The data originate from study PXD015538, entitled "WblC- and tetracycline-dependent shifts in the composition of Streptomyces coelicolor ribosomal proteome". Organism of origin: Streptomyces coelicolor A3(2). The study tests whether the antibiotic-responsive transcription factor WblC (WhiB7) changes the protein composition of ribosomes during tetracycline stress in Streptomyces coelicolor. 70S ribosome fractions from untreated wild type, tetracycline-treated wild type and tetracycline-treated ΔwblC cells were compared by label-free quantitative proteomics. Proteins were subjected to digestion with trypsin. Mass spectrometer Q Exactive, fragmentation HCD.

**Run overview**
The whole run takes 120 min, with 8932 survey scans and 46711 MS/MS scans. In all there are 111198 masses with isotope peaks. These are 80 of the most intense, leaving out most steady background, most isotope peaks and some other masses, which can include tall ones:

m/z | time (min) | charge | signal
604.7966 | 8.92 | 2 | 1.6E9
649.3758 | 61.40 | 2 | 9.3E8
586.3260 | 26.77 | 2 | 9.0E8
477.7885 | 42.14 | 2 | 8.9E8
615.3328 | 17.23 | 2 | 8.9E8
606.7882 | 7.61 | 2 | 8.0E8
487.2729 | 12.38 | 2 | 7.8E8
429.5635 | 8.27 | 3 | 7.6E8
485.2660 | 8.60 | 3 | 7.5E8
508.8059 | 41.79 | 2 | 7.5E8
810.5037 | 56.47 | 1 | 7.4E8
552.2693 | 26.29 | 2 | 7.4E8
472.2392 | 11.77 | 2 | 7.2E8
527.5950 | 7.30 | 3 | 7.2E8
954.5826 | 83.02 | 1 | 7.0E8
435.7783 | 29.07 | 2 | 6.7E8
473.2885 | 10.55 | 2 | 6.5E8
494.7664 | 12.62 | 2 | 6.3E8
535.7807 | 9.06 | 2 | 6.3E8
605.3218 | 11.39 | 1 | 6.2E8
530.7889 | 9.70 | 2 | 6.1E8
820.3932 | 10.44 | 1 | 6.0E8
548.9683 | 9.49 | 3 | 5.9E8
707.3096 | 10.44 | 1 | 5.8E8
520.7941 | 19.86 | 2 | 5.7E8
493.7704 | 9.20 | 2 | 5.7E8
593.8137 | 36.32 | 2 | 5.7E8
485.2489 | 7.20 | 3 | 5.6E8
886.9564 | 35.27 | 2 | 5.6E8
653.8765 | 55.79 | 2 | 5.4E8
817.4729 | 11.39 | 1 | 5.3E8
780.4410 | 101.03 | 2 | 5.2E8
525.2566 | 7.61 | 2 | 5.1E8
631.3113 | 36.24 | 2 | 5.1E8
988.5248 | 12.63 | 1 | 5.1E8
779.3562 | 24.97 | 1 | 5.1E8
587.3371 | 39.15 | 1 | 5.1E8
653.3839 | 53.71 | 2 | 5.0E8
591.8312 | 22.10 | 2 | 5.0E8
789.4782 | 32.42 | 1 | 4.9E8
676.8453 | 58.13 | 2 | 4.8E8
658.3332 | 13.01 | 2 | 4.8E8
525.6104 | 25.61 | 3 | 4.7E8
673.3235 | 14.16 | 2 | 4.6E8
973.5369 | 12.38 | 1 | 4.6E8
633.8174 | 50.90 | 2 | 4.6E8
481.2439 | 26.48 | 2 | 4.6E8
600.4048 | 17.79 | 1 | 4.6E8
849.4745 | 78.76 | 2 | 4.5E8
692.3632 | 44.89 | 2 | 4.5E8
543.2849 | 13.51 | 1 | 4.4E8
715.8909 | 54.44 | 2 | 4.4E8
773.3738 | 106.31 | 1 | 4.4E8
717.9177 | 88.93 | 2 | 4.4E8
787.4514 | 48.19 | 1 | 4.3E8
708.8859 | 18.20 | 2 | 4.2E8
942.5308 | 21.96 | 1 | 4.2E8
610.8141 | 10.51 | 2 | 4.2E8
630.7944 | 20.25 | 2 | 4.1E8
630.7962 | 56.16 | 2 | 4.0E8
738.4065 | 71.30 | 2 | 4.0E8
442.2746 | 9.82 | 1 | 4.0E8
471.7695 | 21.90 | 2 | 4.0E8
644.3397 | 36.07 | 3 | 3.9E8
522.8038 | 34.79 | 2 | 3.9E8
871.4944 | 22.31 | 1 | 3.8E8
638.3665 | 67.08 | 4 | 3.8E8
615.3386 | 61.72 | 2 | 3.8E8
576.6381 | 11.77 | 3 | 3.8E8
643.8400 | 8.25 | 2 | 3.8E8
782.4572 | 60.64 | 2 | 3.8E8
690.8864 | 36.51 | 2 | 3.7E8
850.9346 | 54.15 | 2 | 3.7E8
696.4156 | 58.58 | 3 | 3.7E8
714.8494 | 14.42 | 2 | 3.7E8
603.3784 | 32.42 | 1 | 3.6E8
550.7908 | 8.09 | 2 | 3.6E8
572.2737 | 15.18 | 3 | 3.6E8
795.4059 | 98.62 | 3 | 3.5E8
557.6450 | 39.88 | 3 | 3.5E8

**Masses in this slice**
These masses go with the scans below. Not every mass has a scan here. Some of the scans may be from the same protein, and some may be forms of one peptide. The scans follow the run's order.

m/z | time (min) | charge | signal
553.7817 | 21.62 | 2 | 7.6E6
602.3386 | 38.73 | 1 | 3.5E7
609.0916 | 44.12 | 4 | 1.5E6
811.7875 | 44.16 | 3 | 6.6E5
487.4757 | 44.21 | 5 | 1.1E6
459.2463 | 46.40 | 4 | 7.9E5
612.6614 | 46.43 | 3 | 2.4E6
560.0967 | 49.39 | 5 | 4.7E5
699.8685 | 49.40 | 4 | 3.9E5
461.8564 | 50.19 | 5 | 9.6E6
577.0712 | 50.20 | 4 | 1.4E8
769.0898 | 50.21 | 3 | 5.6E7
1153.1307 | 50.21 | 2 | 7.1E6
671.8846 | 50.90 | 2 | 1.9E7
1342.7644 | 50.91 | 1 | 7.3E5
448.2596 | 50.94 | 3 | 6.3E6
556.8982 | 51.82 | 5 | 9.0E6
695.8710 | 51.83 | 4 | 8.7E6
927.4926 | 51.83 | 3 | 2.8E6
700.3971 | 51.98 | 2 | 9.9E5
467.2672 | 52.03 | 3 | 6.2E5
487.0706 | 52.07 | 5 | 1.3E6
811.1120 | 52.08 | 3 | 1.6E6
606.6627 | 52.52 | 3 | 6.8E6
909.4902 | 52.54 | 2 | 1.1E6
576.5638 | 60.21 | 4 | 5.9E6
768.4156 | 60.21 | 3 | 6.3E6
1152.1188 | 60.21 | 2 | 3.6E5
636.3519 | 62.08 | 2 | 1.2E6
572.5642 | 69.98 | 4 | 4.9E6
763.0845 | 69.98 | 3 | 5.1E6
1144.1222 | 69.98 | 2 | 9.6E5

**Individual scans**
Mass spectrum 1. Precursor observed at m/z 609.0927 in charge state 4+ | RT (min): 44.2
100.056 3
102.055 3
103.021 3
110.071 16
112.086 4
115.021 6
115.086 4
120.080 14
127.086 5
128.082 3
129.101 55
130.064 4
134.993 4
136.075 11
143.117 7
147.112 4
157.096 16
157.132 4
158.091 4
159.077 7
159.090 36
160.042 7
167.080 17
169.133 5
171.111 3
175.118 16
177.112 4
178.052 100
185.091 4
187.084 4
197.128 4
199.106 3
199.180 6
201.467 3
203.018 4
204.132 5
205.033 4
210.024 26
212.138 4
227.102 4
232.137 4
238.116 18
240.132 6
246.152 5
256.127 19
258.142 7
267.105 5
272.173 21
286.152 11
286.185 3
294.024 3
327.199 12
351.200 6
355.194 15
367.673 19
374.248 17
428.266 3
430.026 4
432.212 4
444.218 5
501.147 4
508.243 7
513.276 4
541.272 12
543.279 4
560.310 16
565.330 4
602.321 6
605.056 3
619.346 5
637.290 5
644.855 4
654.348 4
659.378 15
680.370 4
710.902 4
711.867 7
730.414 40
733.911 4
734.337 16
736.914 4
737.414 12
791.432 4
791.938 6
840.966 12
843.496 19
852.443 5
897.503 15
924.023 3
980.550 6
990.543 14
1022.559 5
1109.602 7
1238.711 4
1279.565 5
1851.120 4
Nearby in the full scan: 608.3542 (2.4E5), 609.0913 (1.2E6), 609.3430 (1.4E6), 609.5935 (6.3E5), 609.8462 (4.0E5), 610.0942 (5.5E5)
Call: VPSAVWIVDTKKEHIAVGEARK (99%)
Source protein: Small ribosomal subunit protein uS2 (rpsB, O31212)
Assigned peaks: {"y1-18": 129.101, "y7": 730.414, "Imm-W": 159.090, "y8": 843.496, "int. PSA": 256.127, "int. PSA-18": 238.116, "y3": 374.248, "Imm-H": 110.071, "y5": 560.310, "y16^2+": 897.503, "y6": 659.378, "b4": 355.194, "y17^2+": 990.543, "a4": 327.199, "y15^2+": 840.966, "int. PSAVW": 541.272, "y10": 1109.602, "int. SAV": 258.142, "int. SAV-18": 240.132, "y14^2+ iso1": 791.938, "y9": 980.550, "a2": 169.133, "int. SAVW": 444.218, "y11^2+": 619.346, "b2": 197.128, "y14^2+": 791.432, "y1": 147.112, "y13^2+": 733.911, "y5-17": 543.279, "Imm-R-17": 112.086, "y2-17": 286.185, "Imm-E": 102.055}

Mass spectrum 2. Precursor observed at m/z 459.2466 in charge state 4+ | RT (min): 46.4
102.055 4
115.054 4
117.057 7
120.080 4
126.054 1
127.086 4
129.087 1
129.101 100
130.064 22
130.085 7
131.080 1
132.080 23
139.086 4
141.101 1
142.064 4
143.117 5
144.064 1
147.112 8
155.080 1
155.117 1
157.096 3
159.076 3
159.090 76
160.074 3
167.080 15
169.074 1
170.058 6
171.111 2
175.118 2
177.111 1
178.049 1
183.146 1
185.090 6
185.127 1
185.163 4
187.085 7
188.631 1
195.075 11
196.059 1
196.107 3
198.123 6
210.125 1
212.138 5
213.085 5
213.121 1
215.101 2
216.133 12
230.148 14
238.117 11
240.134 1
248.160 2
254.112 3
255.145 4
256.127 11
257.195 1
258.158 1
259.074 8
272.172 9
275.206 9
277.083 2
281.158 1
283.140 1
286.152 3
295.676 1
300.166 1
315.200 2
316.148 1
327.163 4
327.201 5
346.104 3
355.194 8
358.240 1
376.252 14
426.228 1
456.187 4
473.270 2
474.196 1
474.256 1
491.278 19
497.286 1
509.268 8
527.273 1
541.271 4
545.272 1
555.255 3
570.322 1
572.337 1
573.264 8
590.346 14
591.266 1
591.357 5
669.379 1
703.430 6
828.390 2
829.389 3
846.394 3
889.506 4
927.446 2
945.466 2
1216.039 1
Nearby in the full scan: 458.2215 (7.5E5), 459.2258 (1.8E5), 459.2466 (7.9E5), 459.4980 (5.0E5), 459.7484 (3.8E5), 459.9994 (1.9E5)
Call: EM[Oxidation]SKVPSAVWIVDTKK (99%)
Source protein: Small ribosomal subunit protein uS2 (rpsB, O31212)
Assigned peaks: {"y1-18": 129.101, "Imm-W": 159.090, "y4": 491.278, "y3": 376.252, "y5": 590.346, "int. PSA": 256.127, "int. PSA-18": 238.117, "y2": 275.206, "b2-18": 259.074, "int. VPSA": 355.194, "b5-18": 573.264, "y1": 147.112, "y1-17": 130.085, "y6": 703.430, "b2-64": 213.085, "y7": 889.506, "a1": 102.055, "int. PSAVW": 541.271, "b8": 846.394, "b3-18": 346.104, "b9": 945.466, "y4-18": 473.270, "b8-18": 828.390, "b2": 277.083, "b9-18": 927.446, "int. SKV": 315.200, "y3-18": 358.240, "int. VDT": 316.148, "y5-18": 572.337, "y5^2+": 295.676, "y3^2+": 188.631, "y4-17": 474.256, "y2-18": 257.195, "b4-18": 474.196}

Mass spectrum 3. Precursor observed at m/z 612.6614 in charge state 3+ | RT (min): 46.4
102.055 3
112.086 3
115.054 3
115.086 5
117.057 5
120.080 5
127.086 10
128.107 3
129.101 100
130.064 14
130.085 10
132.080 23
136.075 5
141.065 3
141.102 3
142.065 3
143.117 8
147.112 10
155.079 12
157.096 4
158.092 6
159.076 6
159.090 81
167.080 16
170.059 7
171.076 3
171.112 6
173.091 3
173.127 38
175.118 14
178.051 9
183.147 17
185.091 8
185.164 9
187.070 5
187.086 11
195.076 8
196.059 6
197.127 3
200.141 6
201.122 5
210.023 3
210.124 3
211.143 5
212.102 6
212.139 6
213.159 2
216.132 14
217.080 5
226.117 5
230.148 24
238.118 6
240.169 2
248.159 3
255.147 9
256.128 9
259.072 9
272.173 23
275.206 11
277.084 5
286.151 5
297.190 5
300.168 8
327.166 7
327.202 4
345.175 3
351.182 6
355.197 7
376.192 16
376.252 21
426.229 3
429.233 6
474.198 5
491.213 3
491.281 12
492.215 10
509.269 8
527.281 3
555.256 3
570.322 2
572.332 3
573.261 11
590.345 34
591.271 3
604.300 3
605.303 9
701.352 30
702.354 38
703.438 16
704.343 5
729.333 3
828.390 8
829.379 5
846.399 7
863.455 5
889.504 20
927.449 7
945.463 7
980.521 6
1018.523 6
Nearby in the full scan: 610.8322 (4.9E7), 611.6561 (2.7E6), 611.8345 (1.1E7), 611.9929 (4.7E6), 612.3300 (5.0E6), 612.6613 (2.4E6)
Call: EM[Oxidation]SKVPSAVWIVDTKK with an M+2 precursor (99%)
Source protein: Small ribosomal subunit protein uS2 (rpsB, O31212)
Assigned peaks: {"y1-18": 129.101, "Imm-W": 159.090, "y5": 590.345, "y3": 376.252, "y7": 889.504, "y6": 703.438, "y4": 491.281, "y2": 275.206, "b5-18": 573.261, "y1": 147.112, "y1-17": 130.085, "b4": 492.215, "int. PSA": 256.128, "b2-18": 259.072, "b8-18": 828.390, "b8": 846.399, "b9-18": 927.449, "int. VPSA": 355.197, "b9": 945.463, "int. DTK-18": 327.166, "int. PSA-18": 238.118, "int. IVDT": 429.233, "b2": 277.084, "b4-18": 474.198, "b8-17": 829.379, "a1": 102.055, "b5-64": 527.281, "y5-18": 572.332, "b5": 591.271, "int. DTK": 345.175}

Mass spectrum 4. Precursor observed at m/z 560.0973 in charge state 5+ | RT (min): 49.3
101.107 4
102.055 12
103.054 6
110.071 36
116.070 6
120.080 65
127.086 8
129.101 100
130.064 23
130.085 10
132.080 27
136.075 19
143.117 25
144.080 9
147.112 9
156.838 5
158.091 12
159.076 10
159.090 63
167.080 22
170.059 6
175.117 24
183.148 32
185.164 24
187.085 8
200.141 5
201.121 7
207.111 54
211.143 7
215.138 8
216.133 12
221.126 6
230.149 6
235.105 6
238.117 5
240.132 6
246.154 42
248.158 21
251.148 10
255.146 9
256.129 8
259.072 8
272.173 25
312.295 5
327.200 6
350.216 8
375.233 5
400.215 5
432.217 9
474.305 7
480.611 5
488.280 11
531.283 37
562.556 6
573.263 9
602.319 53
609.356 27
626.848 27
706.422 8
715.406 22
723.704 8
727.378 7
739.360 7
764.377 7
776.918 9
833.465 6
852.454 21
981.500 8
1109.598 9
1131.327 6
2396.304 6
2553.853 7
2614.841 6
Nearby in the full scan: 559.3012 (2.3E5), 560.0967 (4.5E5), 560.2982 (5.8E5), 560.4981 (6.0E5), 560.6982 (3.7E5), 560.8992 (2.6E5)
Call: EM[Oxidation]SKVPSAVWIVDTKKEHIAVGEAR (99%)
Source protein: Small ribosomal subunit protein uS2 (rpsB, O31212)
Assigned peaks: {"Imm-W": 159.090, "y6": 602.319, "y2": 246.154, "y5": 531.283, "Imm-H": 110.071, "y1": 175.117, "y7": 715.406, "y8": 852.454, "y1-17": 158.091, "a1": 102.055, "y14^2+": 776.918, "y4": 432.217, "b5-18": 573.263, "y10": 1109.598, "int. PSA": 256.129, "y9": 981.500, "b2-18": 259.072, "y13^2+": 727.378, "y15^2+": 833.465, "int. PSA-18": 238.117, "Imm-K": 101.107}

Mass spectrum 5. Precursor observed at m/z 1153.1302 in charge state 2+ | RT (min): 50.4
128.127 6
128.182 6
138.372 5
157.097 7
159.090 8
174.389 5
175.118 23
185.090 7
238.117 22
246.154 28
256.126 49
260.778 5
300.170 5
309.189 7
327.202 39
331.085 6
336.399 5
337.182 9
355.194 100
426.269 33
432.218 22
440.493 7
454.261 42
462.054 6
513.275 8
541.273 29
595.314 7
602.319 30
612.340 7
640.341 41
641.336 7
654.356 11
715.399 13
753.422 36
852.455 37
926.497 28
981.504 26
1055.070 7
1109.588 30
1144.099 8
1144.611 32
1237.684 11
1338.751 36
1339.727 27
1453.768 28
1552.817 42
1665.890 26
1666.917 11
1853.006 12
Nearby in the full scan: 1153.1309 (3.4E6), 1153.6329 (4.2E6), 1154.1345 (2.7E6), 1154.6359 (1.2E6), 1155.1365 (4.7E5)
Against scan 1, the neutral mass is about 128.10 Da lighter. Recurring here: scan 1's b4. Shifted by that mass: scan 1's y3 to 246.154 (y2 here), y5 to 432.218 (y4 here), y7 to 602.319 (y6 here), y8 to 715.399 (y7 here), y9 to 852.455 (y8 here).
Call: VPSAVWIVDTKKEHIAVGEAR (99%)
Source protein: Small ribosomal subunit protein uS2 (rpsB, O31212)
Assigned peaks: {"b4": 355.194, "int. PSA": 256.126, "b5": 454.261, "y14": 1552.817, "b6": 640.341, "a4": 327.202, "y8": 852.455, "b7": 753.422, "y12": 1338.751, "a5": 426.269, "p-17^2+": 1144.611, "y6": 602.319, "y10": 1109.588, "int. PSAVW": 541.273, "y2": 246.154, "y13": 1453.768, "y16^2+": 926.497, "y9": 981.504, "y15": 1665.890, "y1": 175.118, "int. PSA-18": 238.117, "y4": 432.218, "y7": 715.399, "y11": 1237.684, "b12-17^2+": 654.356, "b4-18": 337.182, "Imm-W": 159.090, "y5-18": 513.275, "p-18^2+": 1144.099, "a6": 612.340, "int. PS": 185.090, "y19^2+": 1055.070, "int. VG": 157.097, "int. WI": 300.170}

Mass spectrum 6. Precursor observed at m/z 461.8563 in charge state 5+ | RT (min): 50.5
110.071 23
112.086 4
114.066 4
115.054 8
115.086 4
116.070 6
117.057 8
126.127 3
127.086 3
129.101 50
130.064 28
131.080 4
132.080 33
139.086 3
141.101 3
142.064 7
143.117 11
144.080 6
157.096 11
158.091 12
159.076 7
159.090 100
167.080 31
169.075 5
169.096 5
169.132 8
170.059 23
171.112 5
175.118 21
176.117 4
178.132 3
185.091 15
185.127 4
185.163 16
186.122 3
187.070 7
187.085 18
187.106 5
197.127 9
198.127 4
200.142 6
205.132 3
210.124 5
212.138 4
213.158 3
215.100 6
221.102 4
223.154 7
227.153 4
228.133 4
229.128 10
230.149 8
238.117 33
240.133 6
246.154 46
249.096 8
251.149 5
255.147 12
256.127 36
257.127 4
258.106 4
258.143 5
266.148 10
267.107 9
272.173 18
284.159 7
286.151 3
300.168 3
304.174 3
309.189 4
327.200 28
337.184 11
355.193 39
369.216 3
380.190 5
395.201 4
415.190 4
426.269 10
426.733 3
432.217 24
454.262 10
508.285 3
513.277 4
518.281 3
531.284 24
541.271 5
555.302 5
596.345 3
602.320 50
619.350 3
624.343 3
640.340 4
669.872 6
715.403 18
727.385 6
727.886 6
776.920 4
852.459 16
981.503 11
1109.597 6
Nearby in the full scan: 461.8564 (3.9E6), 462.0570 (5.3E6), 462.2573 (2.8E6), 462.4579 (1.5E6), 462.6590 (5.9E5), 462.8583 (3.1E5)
Same neutral mass as scan 5, in a different charge state and at about the same time. Shared peaks include scan 5's y1, y2, y4, y6, y7, y8, y9 and y10.
Call: VPSAVWIVDTKKEHIAVGEAR (99%)
Source protein: Small ribosomal subunit protein uS2 (rpsB, O31212)
Assigned peaks: {"Imm-W": 159.090, "y6": 602.320, "int. VG-28": 129.101, "y2": 246.154, "b4": 355.193, "int. PSA": 256.127, "int. PSA-18": 238.117, "int. PS-18": 167.080, "a4": 327.200, "y4": 432.217, "y5": 531.284, "Imm-H": 110.071, "y1": 175.118, "int. WI-28": 272.173, "y7": 715.403, "int. IV-28": 185.163, "y8": 852.459, "int. PS": 185.091, "y1-17": 158.091, "b4-18": 337.184, "y9": 981.503, "int. VG": 157.096, "int. AV-28": 143.117, "y2-17": 229.128, "a5": 426.269, "b5": 454.262, "y5^2+": 266.148, "b2": 197.127, "int. EH": 267.107, "int. TK": 230.149, "a2": 169.132, "int. EH-18": 249.096, "int. HI-28": 223.154, "int. SA": 159.076, "b3": 284.159, "int. GE": 187.070, "y12^2+": 669.872, "y10": 1109.597, "y13^2+ iso1": 727.886, "int. VD": 215.100, "y13^2+": 727.385, "int. KE-18": 240.133, "int. HI": 251.149, "int. VD-28": 187.106, "int. PSAVW": 541.271, "int. AV": 171.112, "y10^2+": 555.302, "int. EHI": 380.190, "int. KE": 258.143, "int. SA-28": 131.080, "int. TK-18": 212.138, "y14^2+": 776.920, "b6": 640.340, "Imm-R-17": 112.086, "int. IA": 185.127, "y4-17": 415.190, "int. GEA": 258.106, "y5-18": 513.277, "int. AVG": 228.133, "int. KEH": 395.201, "int. WI": 300.168, "y8^2+": 426.733, "y11^2+": 619.350, "int. KEHI": 508.285, "int. VW": 286.151, "int. IV": 213.158, "y14^3+": 518.281}

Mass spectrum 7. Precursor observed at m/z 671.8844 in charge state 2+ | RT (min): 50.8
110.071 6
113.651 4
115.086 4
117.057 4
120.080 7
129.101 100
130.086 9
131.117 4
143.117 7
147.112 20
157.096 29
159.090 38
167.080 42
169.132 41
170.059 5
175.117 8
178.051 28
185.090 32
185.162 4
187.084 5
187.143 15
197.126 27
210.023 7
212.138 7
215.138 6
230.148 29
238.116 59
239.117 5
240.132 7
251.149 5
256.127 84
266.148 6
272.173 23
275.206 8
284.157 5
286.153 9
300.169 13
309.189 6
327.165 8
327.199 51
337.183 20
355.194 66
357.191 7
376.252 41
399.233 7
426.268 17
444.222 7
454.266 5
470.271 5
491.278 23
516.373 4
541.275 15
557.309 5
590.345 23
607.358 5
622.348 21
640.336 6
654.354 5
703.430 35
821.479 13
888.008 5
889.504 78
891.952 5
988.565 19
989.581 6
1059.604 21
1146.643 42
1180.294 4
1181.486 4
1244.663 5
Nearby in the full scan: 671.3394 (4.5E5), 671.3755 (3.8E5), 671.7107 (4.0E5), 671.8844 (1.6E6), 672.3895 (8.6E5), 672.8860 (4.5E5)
Relative to scan 6, this peptide measures about 962.49 Da lighter. The peaks in common include scan 6's b2, b3, b4, b5 and b6. Moved by the same mass: scan 6's y10 to 147.112 (y1 here).
Call: VPSAVWIVDTKK (99%)
Source protein: Small ribosomal subunit protein uS2 (rpsB, O31212)
Assigned peaks: {"y1-18": 129.101, "int. PSA": 256.127, "y7": 889.504, "b4": 355.194, "int. PSA-18": 238.116, "a4": 327.199, "y10": 1146.643, "int. PS-18": 167.080, "y3": 376.252, "a2": 169.132, "Imm-W": 159.090, "y6": 703.430, "int. PS": 185.090, "int. PS-28": 157.096, "int. TK": 230.148, "b2": 197.126, "y4": 491.278, "y5": 590.345, "int. WI-28": 272.173, "y11^2+": 622.348, "y9": 1059.604, "b4-18": 337.183, "y1": 147.112, "y8": 988.565, "a5": 426.268, "int. PSAVW": 541.275, "int. WI": 300.169, "int. VW": 286.153, "y1-17": 130.086, "y2": 275.206, "int. VWI": 399.233, "int. TK-18": 212.138, "int. AVW": 357.191, "int. SAVW": 444.222, "b3-18": 266.148, "b6": 640.336, "int. AVWI": 470.271, "int. PSAVWI": 654.354, "b5": 454.266, "b3": 284.157}

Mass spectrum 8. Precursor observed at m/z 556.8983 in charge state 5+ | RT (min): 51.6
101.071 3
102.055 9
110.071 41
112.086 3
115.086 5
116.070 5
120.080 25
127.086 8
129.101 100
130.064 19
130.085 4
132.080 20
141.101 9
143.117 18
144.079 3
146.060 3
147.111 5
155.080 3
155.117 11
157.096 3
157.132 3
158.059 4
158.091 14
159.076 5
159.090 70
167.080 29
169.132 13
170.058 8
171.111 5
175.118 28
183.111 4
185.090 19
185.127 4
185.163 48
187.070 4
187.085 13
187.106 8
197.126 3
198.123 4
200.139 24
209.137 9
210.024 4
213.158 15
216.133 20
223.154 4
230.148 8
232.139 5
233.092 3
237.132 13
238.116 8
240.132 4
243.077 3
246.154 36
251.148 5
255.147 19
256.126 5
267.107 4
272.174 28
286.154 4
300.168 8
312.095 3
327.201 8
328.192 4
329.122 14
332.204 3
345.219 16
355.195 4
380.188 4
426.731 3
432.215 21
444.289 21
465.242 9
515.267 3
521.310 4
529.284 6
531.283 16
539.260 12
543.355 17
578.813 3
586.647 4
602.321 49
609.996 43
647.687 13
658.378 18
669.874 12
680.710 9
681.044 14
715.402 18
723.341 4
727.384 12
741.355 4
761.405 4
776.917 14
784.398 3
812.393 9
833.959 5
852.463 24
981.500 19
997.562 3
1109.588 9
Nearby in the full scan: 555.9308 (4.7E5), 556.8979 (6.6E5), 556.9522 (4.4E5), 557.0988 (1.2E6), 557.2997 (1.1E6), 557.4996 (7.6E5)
Compared with scan 4, this peptide measures about 16.00 Da lighter. Recurring here: scan 4's y5, y6, y7, y8, y9, y10, y13^2+ and y14^2+.
Call: EMSKVPSAVWIVDTKKEHIAVGEAR (99%)
Source protein: Small ribosomal subunit protein uS2 (rpsB, O31212)
Assigned peaks: {"Imm-W": 159.090, "y6": 602.321, "Imm-H": 110.071, "y2": 246.154, "y1": 175.118, "y8": 852.463, "y4": 432.215, "y9": 981.500, "y7": 715.402, "y5": 531.283, "y1-17": 158.091, "y14^2+": 776.917, "y12^2+": 669.874, "y13^2+": 727.384, "b8-18": 812.393, "y10": 1109.588, "b9^2+": 465.242, "a1": 102.055, "int. PSA-18": 238.116, "int. PSA": 256.126, "int. VPSA": 355.195, "b7^2+": 380.188, "b7-18": 741.355, "b2-18": 243.077, "a2": 233.092, "Imm-R-17": 112.086, "y8^2+": 426.731}

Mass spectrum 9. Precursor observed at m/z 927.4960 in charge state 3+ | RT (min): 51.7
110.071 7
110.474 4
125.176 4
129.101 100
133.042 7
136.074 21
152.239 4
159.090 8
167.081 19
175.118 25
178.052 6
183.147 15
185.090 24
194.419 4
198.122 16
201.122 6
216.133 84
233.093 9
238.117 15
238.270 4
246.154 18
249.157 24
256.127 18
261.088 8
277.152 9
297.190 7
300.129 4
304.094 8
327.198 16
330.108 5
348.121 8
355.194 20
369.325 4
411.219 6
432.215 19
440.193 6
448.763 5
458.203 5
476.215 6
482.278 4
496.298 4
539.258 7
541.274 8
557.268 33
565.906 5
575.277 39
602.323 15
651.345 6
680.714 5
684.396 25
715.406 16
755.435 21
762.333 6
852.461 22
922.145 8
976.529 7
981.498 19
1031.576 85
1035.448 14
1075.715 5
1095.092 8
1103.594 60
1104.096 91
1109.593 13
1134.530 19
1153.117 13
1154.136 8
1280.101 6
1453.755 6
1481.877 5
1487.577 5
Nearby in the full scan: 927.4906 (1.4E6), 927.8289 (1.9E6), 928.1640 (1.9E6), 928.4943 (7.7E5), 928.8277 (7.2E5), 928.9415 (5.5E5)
Same neutral mass as scan 8, in a different charge state and at about the same time. The peaks in common include scan 8's y1, y2, y4, y6, y7, y8, y9 and y10.
Call: EMSKVPSAVWIVDTKKEHIAVGEAR (99%)
Source protein: Small ribosomal subunit protein uS2 (rpsB, O31212)
Assigned peaks: {"y20^2+ iso1": 1104.096, "y20^2+": 1103.594, "b5": 575.277, "b5-18": 557.268, "y1": 175.118, "y8": 852.461, "int. VPSA": 355.194, "y4": 432.215, "y9": 981.498, "int. PSA": 256.127, "y2": 246.154, "y7": 715.406, "y6": 602.323, "int. PSA-18": 238.117, "y10": 1109.593, "y21^2+": 1153.117, "a2": 233.093, "Imm-W": 159.090, "b2": 261.088, "b3": 348.121, "y20-17^2+": 1095.092, "int. PSAVW": 541.274, "Imm-H": 110.071, "b4": 476.215, "y13": 1453.755, "b3-18": 330.108, "b4-18": 458.203}

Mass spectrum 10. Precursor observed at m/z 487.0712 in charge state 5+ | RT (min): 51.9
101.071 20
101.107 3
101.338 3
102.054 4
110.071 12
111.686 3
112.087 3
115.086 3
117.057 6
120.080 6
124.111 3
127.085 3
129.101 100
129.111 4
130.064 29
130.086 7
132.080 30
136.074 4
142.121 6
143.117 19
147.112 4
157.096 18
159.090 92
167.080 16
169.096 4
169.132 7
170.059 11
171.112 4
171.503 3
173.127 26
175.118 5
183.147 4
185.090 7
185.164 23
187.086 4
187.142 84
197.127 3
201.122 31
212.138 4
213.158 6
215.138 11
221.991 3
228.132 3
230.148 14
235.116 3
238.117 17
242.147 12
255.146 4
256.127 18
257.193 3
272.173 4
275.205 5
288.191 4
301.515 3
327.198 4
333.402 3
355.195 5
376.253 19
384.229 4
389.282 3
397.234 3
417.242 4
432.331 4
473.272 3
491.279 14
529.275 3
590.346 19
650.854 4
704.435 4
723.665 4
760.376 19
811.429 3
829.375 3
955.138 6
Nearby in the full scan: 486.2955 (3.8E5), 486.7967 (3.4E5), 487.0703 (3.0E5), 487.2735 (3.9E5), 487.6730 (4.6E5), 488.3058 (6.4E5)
Relative to scan 2, this peptide measures about 597.36 Da heavier. Shared peaks include scan 2's y1, y2, y3, y4 and y5.
Call: TLGGIREM[Oxidation]SKVPSAVWIVDTKK (90%)
Source protein: Small ribosomal subunit protein uS2 (rpsB, O31212)
Assigned peaks: {"y1-18": 129.101, "Imm-W": 159.090, "a2": 187.142, "y5": 590.346, "y3": 376.253, "int. PSA": 256.127, "int. PSA-18": 238.117, "y4": 491.279, "b2": 215.138, "y1-17": 130.086, "y2": 275.205, "int. VPSA": 355.195, "y1": 147.112, "Imm-E": 102.054, "Imm-K": 101.107, "int. LGG": 228.132, "y4-18": 473.272, "Imm-R-17": 112.087, "b2-18": 197.127, "y2-18": 257.193}

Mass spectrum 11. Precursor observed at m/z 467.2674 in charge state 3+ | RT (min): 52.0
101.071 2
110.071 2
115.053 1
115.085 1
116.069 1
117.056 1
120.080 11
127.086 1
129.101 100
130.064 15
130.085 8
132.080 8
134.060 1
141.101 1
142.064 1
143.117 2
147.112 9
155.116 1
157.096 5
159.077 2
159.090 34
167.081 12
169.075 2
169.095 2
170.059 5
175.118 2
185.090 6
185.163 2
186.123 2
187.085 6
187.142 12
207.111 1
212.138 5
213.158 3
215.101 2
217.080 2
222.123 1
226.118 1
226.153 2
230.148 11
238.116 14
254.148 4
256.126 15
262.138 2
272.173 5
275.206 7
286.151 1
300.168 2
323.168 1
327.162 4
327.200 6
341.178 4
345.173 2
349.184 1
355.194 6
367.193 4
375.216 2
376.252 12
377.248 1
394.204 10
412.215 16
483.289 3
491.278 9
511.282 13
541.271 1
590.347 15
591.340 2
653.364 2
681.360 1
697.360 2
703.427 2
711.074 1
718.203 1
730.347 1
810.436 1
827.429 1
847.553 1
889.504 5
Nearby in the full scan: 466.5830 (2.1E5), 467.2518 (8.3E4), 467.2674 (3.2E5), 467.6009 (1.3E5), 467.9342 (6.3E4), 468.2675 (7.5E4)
Compared with scan 7, the neutral mass is about 57.03 Da heavier. Recurring here: scan 7's y1, y2, y3, y4, y5, y6 and y7. Shifted by that mass: that scan's b2 to 254.148, b3 to 341.178, b4 to 412.215, b5 to 511.282, b6 to 697.360.
Call: [Carbamidomethyl]-VPSAVWIVDTKK (90%)
Source protein: Small ribosomal subunit protein uS2 (rpsB, O31212)
Assigned peaks: {"a1": 129.101, "Imm-W": 159.090, "b4": 412.215, "int. PSA": 256.126, "y5": 590.347, "int. PSA-18": 238.116, "b5": 511.282, "y3": 376.252, "int. PS-18": 167.081, "int. TK": 230.148, "b4-18": 394.204, "y4": 491.278, "y1": 147.112, "y1-17": 130.085, "y2": 275.206, "int. PS": 185.090, "int. PSAV": 355.194, "int. WI-28": 272.173, "y7": 889.504, "int. TK-18": 212.138, "b1": 157.096, "b3": 341.178, "b2": 254.148, "int. DTK-18": 327.162, "a5": 483.289, "int. IV": 213.158, "y6": 703.427, "int. WI": 300.168, "int. DTK": 345.173, "int. DT": 217.080, "b6": 697.360, "int. IV-28": 185.163, "int. VD": 215.101, "a2": 226.153, "b7": 810.436, "b3-18": 323.168, "int. VW": 286.151, "int. PSAVW": 541.271}

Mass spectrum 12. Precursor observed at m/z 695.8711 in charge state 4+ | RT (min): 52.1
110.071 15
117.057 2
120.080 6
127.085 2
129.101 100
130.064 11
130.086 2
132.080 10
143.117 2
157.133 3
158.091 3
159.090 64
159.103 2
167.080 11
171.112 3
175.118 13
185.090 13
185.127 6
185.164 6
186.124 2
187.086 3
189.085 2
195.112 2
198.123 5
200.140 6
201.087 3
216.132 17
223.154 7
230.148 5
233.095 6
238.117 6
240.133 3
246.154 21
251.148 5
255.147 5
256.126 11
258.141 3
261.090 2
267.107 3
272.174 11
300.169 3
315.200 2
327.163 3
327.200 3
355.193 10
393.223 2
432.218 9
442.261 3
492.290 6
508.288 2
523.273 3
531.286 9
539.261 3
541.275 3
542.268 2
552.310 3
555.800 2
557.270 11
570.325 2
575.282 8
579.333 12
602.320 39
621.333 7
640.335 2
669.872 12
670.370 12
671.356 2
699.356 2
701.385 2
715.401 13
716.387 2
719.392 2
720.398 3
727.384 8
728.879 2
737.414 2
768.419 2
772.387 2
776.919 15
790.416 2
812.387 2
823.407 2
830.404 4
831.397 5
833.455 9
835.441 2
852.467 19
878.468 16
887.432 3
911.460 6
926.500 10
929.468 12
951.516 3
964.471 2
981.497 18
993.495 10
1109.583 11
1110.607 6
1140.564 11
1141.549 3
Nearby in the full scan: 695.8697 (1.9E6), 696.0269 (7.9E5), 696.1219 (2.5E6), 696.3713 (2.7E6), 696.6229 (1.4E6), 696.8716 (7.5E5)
The same neutral mass as scan 8, at another charge. The peaks in common include scan 8's y6, y7, y8, y9, y10, y12^2+, y13^2+ and y14^2+.
Call: EMSKVPSAVWIVDTKKEHIAVGEAR (99%)
Source protein: Small ribosomal subunit protein uS2 (rpsB, O31212)
Assigned peaks: {"Imm-W": 159.090, "y6": 602.320, "y2": 246.154, "y8": 852.467, "y9": 981.497, "int. SK": 216.132, "y14^2+": 776.919, "Imm-H": 110.071, "y1": 175.118, "y7": 715.401, "int. PS": 185.090, "y12^2+ iso1": 670.370, "y12^2+": 669.872, "b9": 929.468, "int. PS-18": 167.080, "int. WI-28": 272.174, "b5-18": 557.270, "y10": 1109.583, "int. PSA": 256.126, "int. VPSA": 355.193, "y16^2+": 926.500, "y5": 531.286, "y4": 432.218, "y15^2+": 833.455, "y13^2+": 727.384, "b5": 575.282, "int. HI-28": 223.154, "int. IA": 185.127, "int. PSA-18": 238.117, "b9-18": 911.460, "a2": 233.095, "int. TK": 230.148, "int. HI": 251.148, "int. SK-18": 198.123, "b8": 830.404, "y1-17": 158.091, "int. PSAVW": 541.275, "int. AV": 171.112, "int. KE-18": 240.133, "int. EH": 267.107, "int. WI": 300.169, "int. EA": 201.087, "int. KE": 258.141, "int. IA-28": 157.133, "int. AV-28": 143.117, "y9-17": 964.471, "b8-18": 812.387, "b2": 261.090, "y14-17^2+": 768.419, "int. KEHI": 508.288, "y8-17": 835.441, "int. SKV": 315.200, "b14^2+": 772.387}

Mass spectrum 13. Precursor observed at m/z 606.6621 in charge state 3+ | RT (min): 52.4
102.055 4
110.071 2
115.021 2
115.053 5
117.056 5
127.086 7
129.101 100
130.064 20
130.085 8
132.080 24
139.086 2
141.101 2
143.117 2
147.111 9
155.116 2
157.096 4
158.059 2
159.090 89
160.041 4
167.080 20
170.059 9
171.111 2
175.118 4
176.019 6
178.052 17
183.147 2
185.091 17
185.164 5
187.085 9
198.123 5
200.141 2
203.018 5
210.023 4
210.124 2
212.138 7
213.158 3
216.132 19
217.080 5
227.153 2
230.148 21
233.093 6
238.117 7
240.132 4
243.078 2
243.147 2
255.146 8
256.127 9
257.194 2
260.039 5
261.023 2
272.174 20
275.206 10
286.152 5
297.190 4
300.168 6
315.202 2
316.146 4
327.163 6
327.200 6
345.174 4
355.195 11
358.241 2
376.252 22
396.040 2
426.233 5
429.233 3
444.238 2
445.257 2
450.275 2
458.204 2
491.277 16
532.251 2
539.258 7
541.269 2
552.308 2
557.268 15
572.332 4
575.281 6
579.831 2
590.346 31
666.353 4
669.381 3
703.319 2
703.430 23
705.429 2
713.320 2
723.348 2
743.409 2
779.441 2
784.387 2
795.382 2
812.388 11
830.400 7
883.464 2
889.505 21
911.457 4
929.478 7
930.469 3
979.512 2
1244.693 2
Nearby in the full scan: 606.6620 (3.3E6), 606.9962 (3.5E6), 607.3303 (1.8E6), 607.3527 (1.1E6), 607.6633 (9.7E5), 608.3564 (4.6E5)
Against scan 2, this peptide measures about 15.99 Da lighter. Recurring here: that scan's y1, y2, y3, y4, y5, y6 and y7. Shifted by that mass: that scan's b8 to 830.400.
Call: EMSKVPSAVWIVDTKK (99%)
Source protein: Small ribosomal subunit protein uS2 (rpsB, O31212)
Assigned peaks: {"y1-18": 129.101, "Imm-W": 159.090, "y5": 590.346, "y6": 703.430, "y3": 376.252, "y7": 889.505, "y4": 491.277, "b5-18": 557.268, "b8-18": 812.388, "int. VPSA": 355.195, "y2": 275.206, "y1": 147.111, "int. PSA": 256.127, "y1-17": 130.085, "int. PSA-18": 238.117, "b8": 830.400, "a2": 233.093, "int. DTK-18": 327.163, "b5": 575.281, "y5-18": 572.332, "b9-18": 911.457, "int. DTK": 345.174, "int. VDT": 316.146, "int. SKV-18": 297.190, "a1": 102.055, "int. IVDT": 429.233, "int. VDTK": 444.238, "y14^2+": 779.441, "y2-18": 257.194, "int. PSAVW": 541.269, "y7^2+": 445.257, "b2-18": 243.078, "b4-18": 458.204, "y3-18": 358.241, "int. SKV": 315.202}

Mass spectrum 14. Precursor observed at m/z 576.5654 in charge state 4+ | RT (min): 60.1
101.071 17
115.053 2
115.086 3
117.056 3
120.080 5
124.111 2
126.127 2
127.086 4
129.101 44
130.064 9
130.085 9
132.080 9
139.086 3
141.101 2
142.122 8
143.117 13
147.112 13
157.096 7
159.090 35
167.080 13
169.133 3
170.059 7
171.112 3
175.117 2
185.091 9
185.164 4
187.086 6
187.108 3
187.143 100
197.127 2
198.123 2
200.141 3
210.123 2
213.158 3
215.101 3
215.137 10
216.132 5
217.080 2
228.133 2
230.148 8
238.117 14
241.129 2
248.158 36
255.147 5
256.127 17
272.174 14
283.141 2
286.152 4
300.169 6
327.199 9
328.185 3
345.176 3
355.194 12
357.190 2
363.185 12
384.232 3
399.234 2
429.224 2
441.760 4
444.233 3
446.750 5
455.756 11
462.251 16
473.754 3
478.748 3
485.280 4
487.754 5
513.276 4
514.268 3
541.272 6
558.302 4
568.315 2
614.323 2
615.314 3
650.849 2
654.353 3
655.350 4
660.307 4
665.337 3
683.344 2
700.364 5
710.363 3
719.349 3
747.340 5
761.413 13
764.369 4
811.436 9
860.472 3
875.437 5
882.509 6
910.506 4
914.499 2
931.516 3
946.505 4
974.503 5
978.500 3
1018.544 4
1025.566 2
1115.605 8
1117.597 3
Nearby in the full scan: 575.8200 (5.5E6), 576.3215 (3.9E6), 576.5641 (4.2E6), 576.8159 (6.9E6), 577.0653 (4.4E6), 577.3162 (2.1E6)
Relative to scan 10, the neutral mass is about 128.09 Da lighter. Recurring here: that scan's b2 and y1. Shifted by that mass: that scan's y3 to 248.158 (y2 here), y4 to 363.185 (y3 here), y5 to 462.251 (y4 here).
Call: TLGGIREM[Oxidation]SKVPSAVWIVDTK (99%)
Source protein: Small ribosomal subunit protein uS2 (rpsB, O31212)
Assigned peaks: {"a2": 187.143, "y1-18": 129.101, "y2": 248.158, "Imm-W": 159.090, "int. PSA": 256.127, "y4": 462.251, "int. PSA-18": 238.117, "y6": 761.413, "y1": 147.112, "y3": 363.185, "int. VPSA": 355.194, "b2": 215.137, "y1-17": 130.085, "y2-18": 230.148, "y10": 1115.605, "int. PSAVW": 541.272, "y10^2+": 558.302, "y9": 1018.544, "int. PSAVWI": 654.353, "int. GGIR": 384.232, "y3-18": 345.176, "y7": 860.472, "y8": 931.516, "int. IVD": 328.185, "int. AVW": 357.190, "b2-18": 197.127, "int. IRE": 399.234, "y8-17": 914.499, "b10-64": 1025.566, "int. LGG": 228.133}

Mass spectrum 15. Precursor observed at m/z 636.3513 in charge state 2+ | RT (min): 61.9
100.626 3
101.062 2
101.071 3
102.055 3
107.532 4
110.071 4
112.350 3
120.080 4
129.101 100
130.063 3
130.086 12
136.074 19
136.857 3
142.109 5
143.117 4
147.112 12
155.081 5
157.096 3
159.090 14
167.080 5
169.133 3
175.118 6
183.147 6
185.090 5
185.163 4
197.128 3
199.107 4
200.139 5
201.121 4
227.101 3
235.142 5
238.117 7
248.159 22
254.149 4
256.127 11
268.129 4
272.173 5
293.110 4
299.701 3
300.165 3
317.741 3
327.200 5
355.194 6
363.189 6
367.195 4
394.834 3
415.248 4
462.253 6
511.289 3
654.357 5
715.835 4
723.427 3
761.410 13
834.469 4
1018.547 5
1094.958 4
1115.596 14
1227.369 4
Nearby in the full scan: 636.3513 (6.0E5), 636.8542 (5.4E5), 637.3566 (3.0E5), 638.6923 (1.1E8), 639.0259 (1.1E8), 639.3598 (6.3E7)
Relative to scan 11, the neutral mass is about 128.09 Da lighter. The peaks in common include that scan's b1, b2, b5 and y1. Moved by the same mass: that scan's y3 to 248.159 (y2 here), y4 to 363.189 (y3 here), y5 to 462.253 (y4 here), y7 to 761.410 (y6 here).
Call: [Carbamidomethyl]-VPSAVWIVDTK (90%)
Source protein: Small ribosomal subunit protein uS2 (rpsB, O31212)
Assigned peaks: {"a1": 129.101, "y2": 248.159, "Imm-W": 159.090, "y10": 1115.596, "y6": 761.410, "y1": 147.112, "y1-17": 130.086, "int. PSA": 256.127, "int. PSA-18": 238.117, "y4": 462.253, "y3": 363.189, "int. PSAV": 355.194, "int. PSAVWI": 654.357, "int. PS-18": 167.080, "int. PS": 185.090, "y9": 1018.547, "b2": 254.149, "b5": 511.289, "b1": 157.096}

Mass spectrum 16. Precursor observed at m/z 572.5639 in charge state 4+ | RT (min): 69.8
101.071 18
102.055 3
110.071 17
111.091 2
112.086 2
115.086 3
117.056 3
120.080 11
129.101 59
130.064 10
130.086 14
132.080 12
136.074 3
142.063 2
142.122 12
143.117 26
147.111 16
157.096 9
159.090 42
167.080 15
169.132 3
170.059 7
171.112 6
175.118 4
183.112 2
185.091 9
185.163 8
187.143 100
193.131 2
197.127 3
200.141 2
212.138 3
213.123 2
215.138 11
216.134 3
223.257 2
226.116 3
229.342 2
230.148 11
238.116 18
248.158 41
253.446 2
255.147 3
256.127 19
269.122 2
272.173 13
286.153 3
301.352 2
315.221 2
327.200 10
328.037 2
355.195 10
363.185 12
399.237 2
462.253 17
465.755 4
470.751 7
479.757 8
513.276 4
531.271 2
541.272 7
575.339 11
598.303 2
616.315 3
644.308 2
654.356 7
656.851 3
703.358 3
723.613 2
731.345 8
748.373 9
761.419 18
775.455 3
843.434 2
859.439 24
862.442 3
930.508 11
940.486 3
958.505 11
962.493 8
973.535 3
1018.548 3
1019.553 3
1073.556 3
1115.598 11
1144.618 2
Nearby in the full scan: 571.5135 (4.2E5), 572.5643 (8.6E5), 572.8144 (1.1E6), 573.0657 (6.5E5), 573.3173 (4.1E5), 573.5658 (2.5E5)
Relative to scan 14, the neutral mass is about 16.01 Da lighter. The peaks in common include that scan's b2, y1, y2, y3, y4, y6, y9 and y10.
Call: TLGGIREMSKVPSAVWIVDTK (99%)
Source protein: Small ribosomal subunit protein uS2 (rpsB, O31212)
Assigned peaks: {"a2": 187.143, "y1-18": 129.101, "Imm-W": 159.090, "y2": 248.158, "int. PSA": 256.127, "int. PSA-18": 238.116, "y6": 761.419, "y4": 462.253, "y1": 147.111, "y1-17": 130.086, "y3": 363.185, "y10": 1115.598, "b2": 215.138, "y5": 575.339, "y2-18": 230.148, "b7-18^2+": 355.195, "int. PSAVW": 541.272, "int. PSAVWI": 654.356, "b10": 1073.556, "y9 iso1": 1019.553, "y9": 1018.548, "Imm-E": 102.055, "b2-18": 197.127, "Imm-R-17": 112.086, "int. VWI": 399.237}

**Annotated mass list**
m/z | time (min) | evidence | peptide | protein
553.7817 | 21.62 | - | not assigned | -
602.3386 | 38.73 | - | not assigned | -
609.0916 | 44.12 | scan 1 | VPSAVWIVDTKKEHIAVGEARK | rpsB
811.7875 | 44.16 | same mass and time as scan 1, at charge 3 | VPSAVWIVDTKKEHIAVGEARK | rpsB
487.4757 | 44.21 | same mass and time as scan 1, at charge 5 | VPSAVWIVDTKKEHIAVGEARK | rpsB
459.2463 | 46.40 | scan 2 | EM[Oxidation]SKVPSAVWIVDTKK | rpsB
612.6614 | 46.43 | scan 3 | EM[Oxidation]SKVPSAVWIVDTKK with an M+2 precursor | rpsB
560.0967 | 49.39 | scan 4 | EM[Oxidation]SKVPSAVWIVDTKKEHIAVGEAR | rpsB
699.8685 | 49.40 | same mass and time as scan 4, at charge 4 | EM[Oxidation]SKVPSAVWIVDTKKEHIAVGEAR | rpsB
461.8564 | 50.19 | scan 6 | VPSAVWIVDTKKEHIAVGEAR | rpsB
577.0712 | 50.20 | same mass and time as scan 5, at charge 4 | VPSAVWIVDTKKEHIAVGEAR | rpsB
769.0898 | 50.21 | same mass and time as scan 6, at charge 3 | VPSAVWIVDTKKEHIAVGEAR | rpsB
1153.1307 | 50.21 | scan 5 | VPSAVWIVDTKKEHIAVGEAR | rpsB
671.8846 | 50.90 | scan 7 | VPSAVWIVDTKK | rpsB
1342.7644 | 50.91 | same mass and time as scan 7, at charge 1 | VPSAVWIVDTKK | rpsB
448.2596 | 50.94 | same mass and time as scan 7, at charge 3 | VPSAVWIVDTKK | rpsB
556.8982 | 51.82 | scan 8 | EMSKVPSAVWIVDTKKEHIAVGEAR | rpsB
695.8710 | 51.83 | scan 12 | EMSKVPSAVWIVDTKKEHIAVGEAR | rpsB
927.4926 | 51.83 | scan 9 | EMSKVPSAVWIVDTKKEHIAVGEAR | rpsB
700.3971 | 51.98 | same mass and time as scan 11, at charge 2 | [Carbamidomethyl]-VPSAVWIVDTKK | rpsB
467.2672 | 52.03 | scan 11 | [Carbamidomethyl]-VPSAVWIVDTKK | rpsB
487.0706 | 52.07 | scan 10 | TLGGIREM[Oxidation]SKVPSAVWIVDTKK | rpsB
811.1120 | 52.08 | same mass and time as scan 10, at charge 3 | TLGGIREM[Oxidation]SKVPSAVWIVDTKK | rpsB
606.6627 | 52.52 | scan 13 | EMSKVPSAVWIVDTKK | rpsB
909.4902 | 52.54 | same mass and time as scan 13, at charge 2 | EMSKVPSAVWIVDTKK | rpsB
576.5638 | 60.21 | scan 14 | TLGGIREM[Oxidation]SKVPSAVWIVDTK | rpsB
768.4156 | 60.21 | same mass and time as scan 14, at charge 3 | TLGGIREM[Oxidation]SKVPSAVWIVDTK | rpsB
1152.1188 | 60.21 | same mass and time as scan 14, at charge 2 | TLGGIREM[Oxidation]SKVPSAVWIVDTK | rpsB
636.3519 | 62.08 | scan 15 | [Carbamidomethyl]-VPSAVWIVDTK | rpsB
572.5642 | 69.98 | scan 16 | TLGGIREMSKVPSAVWIVDTK | rpsB
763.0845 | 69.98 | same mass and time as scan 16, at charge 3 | TLGGIREMSKVPSAVWIVDTK | rpsB
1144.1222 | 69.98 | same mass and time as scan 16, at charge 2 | TLGGIREMSKVPSAVWIVDTK | rpsB

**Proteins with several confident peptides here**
- Scans 1, 2, 3, 4, 5, 6, 7, 8, 9, 10, 11, 12, 13, 14, 15 and 16: 8 peptides of Small ribosomal subunit protein uS2 (rpsB, O31212). These scans cover residues 148-179 of its 310 residues.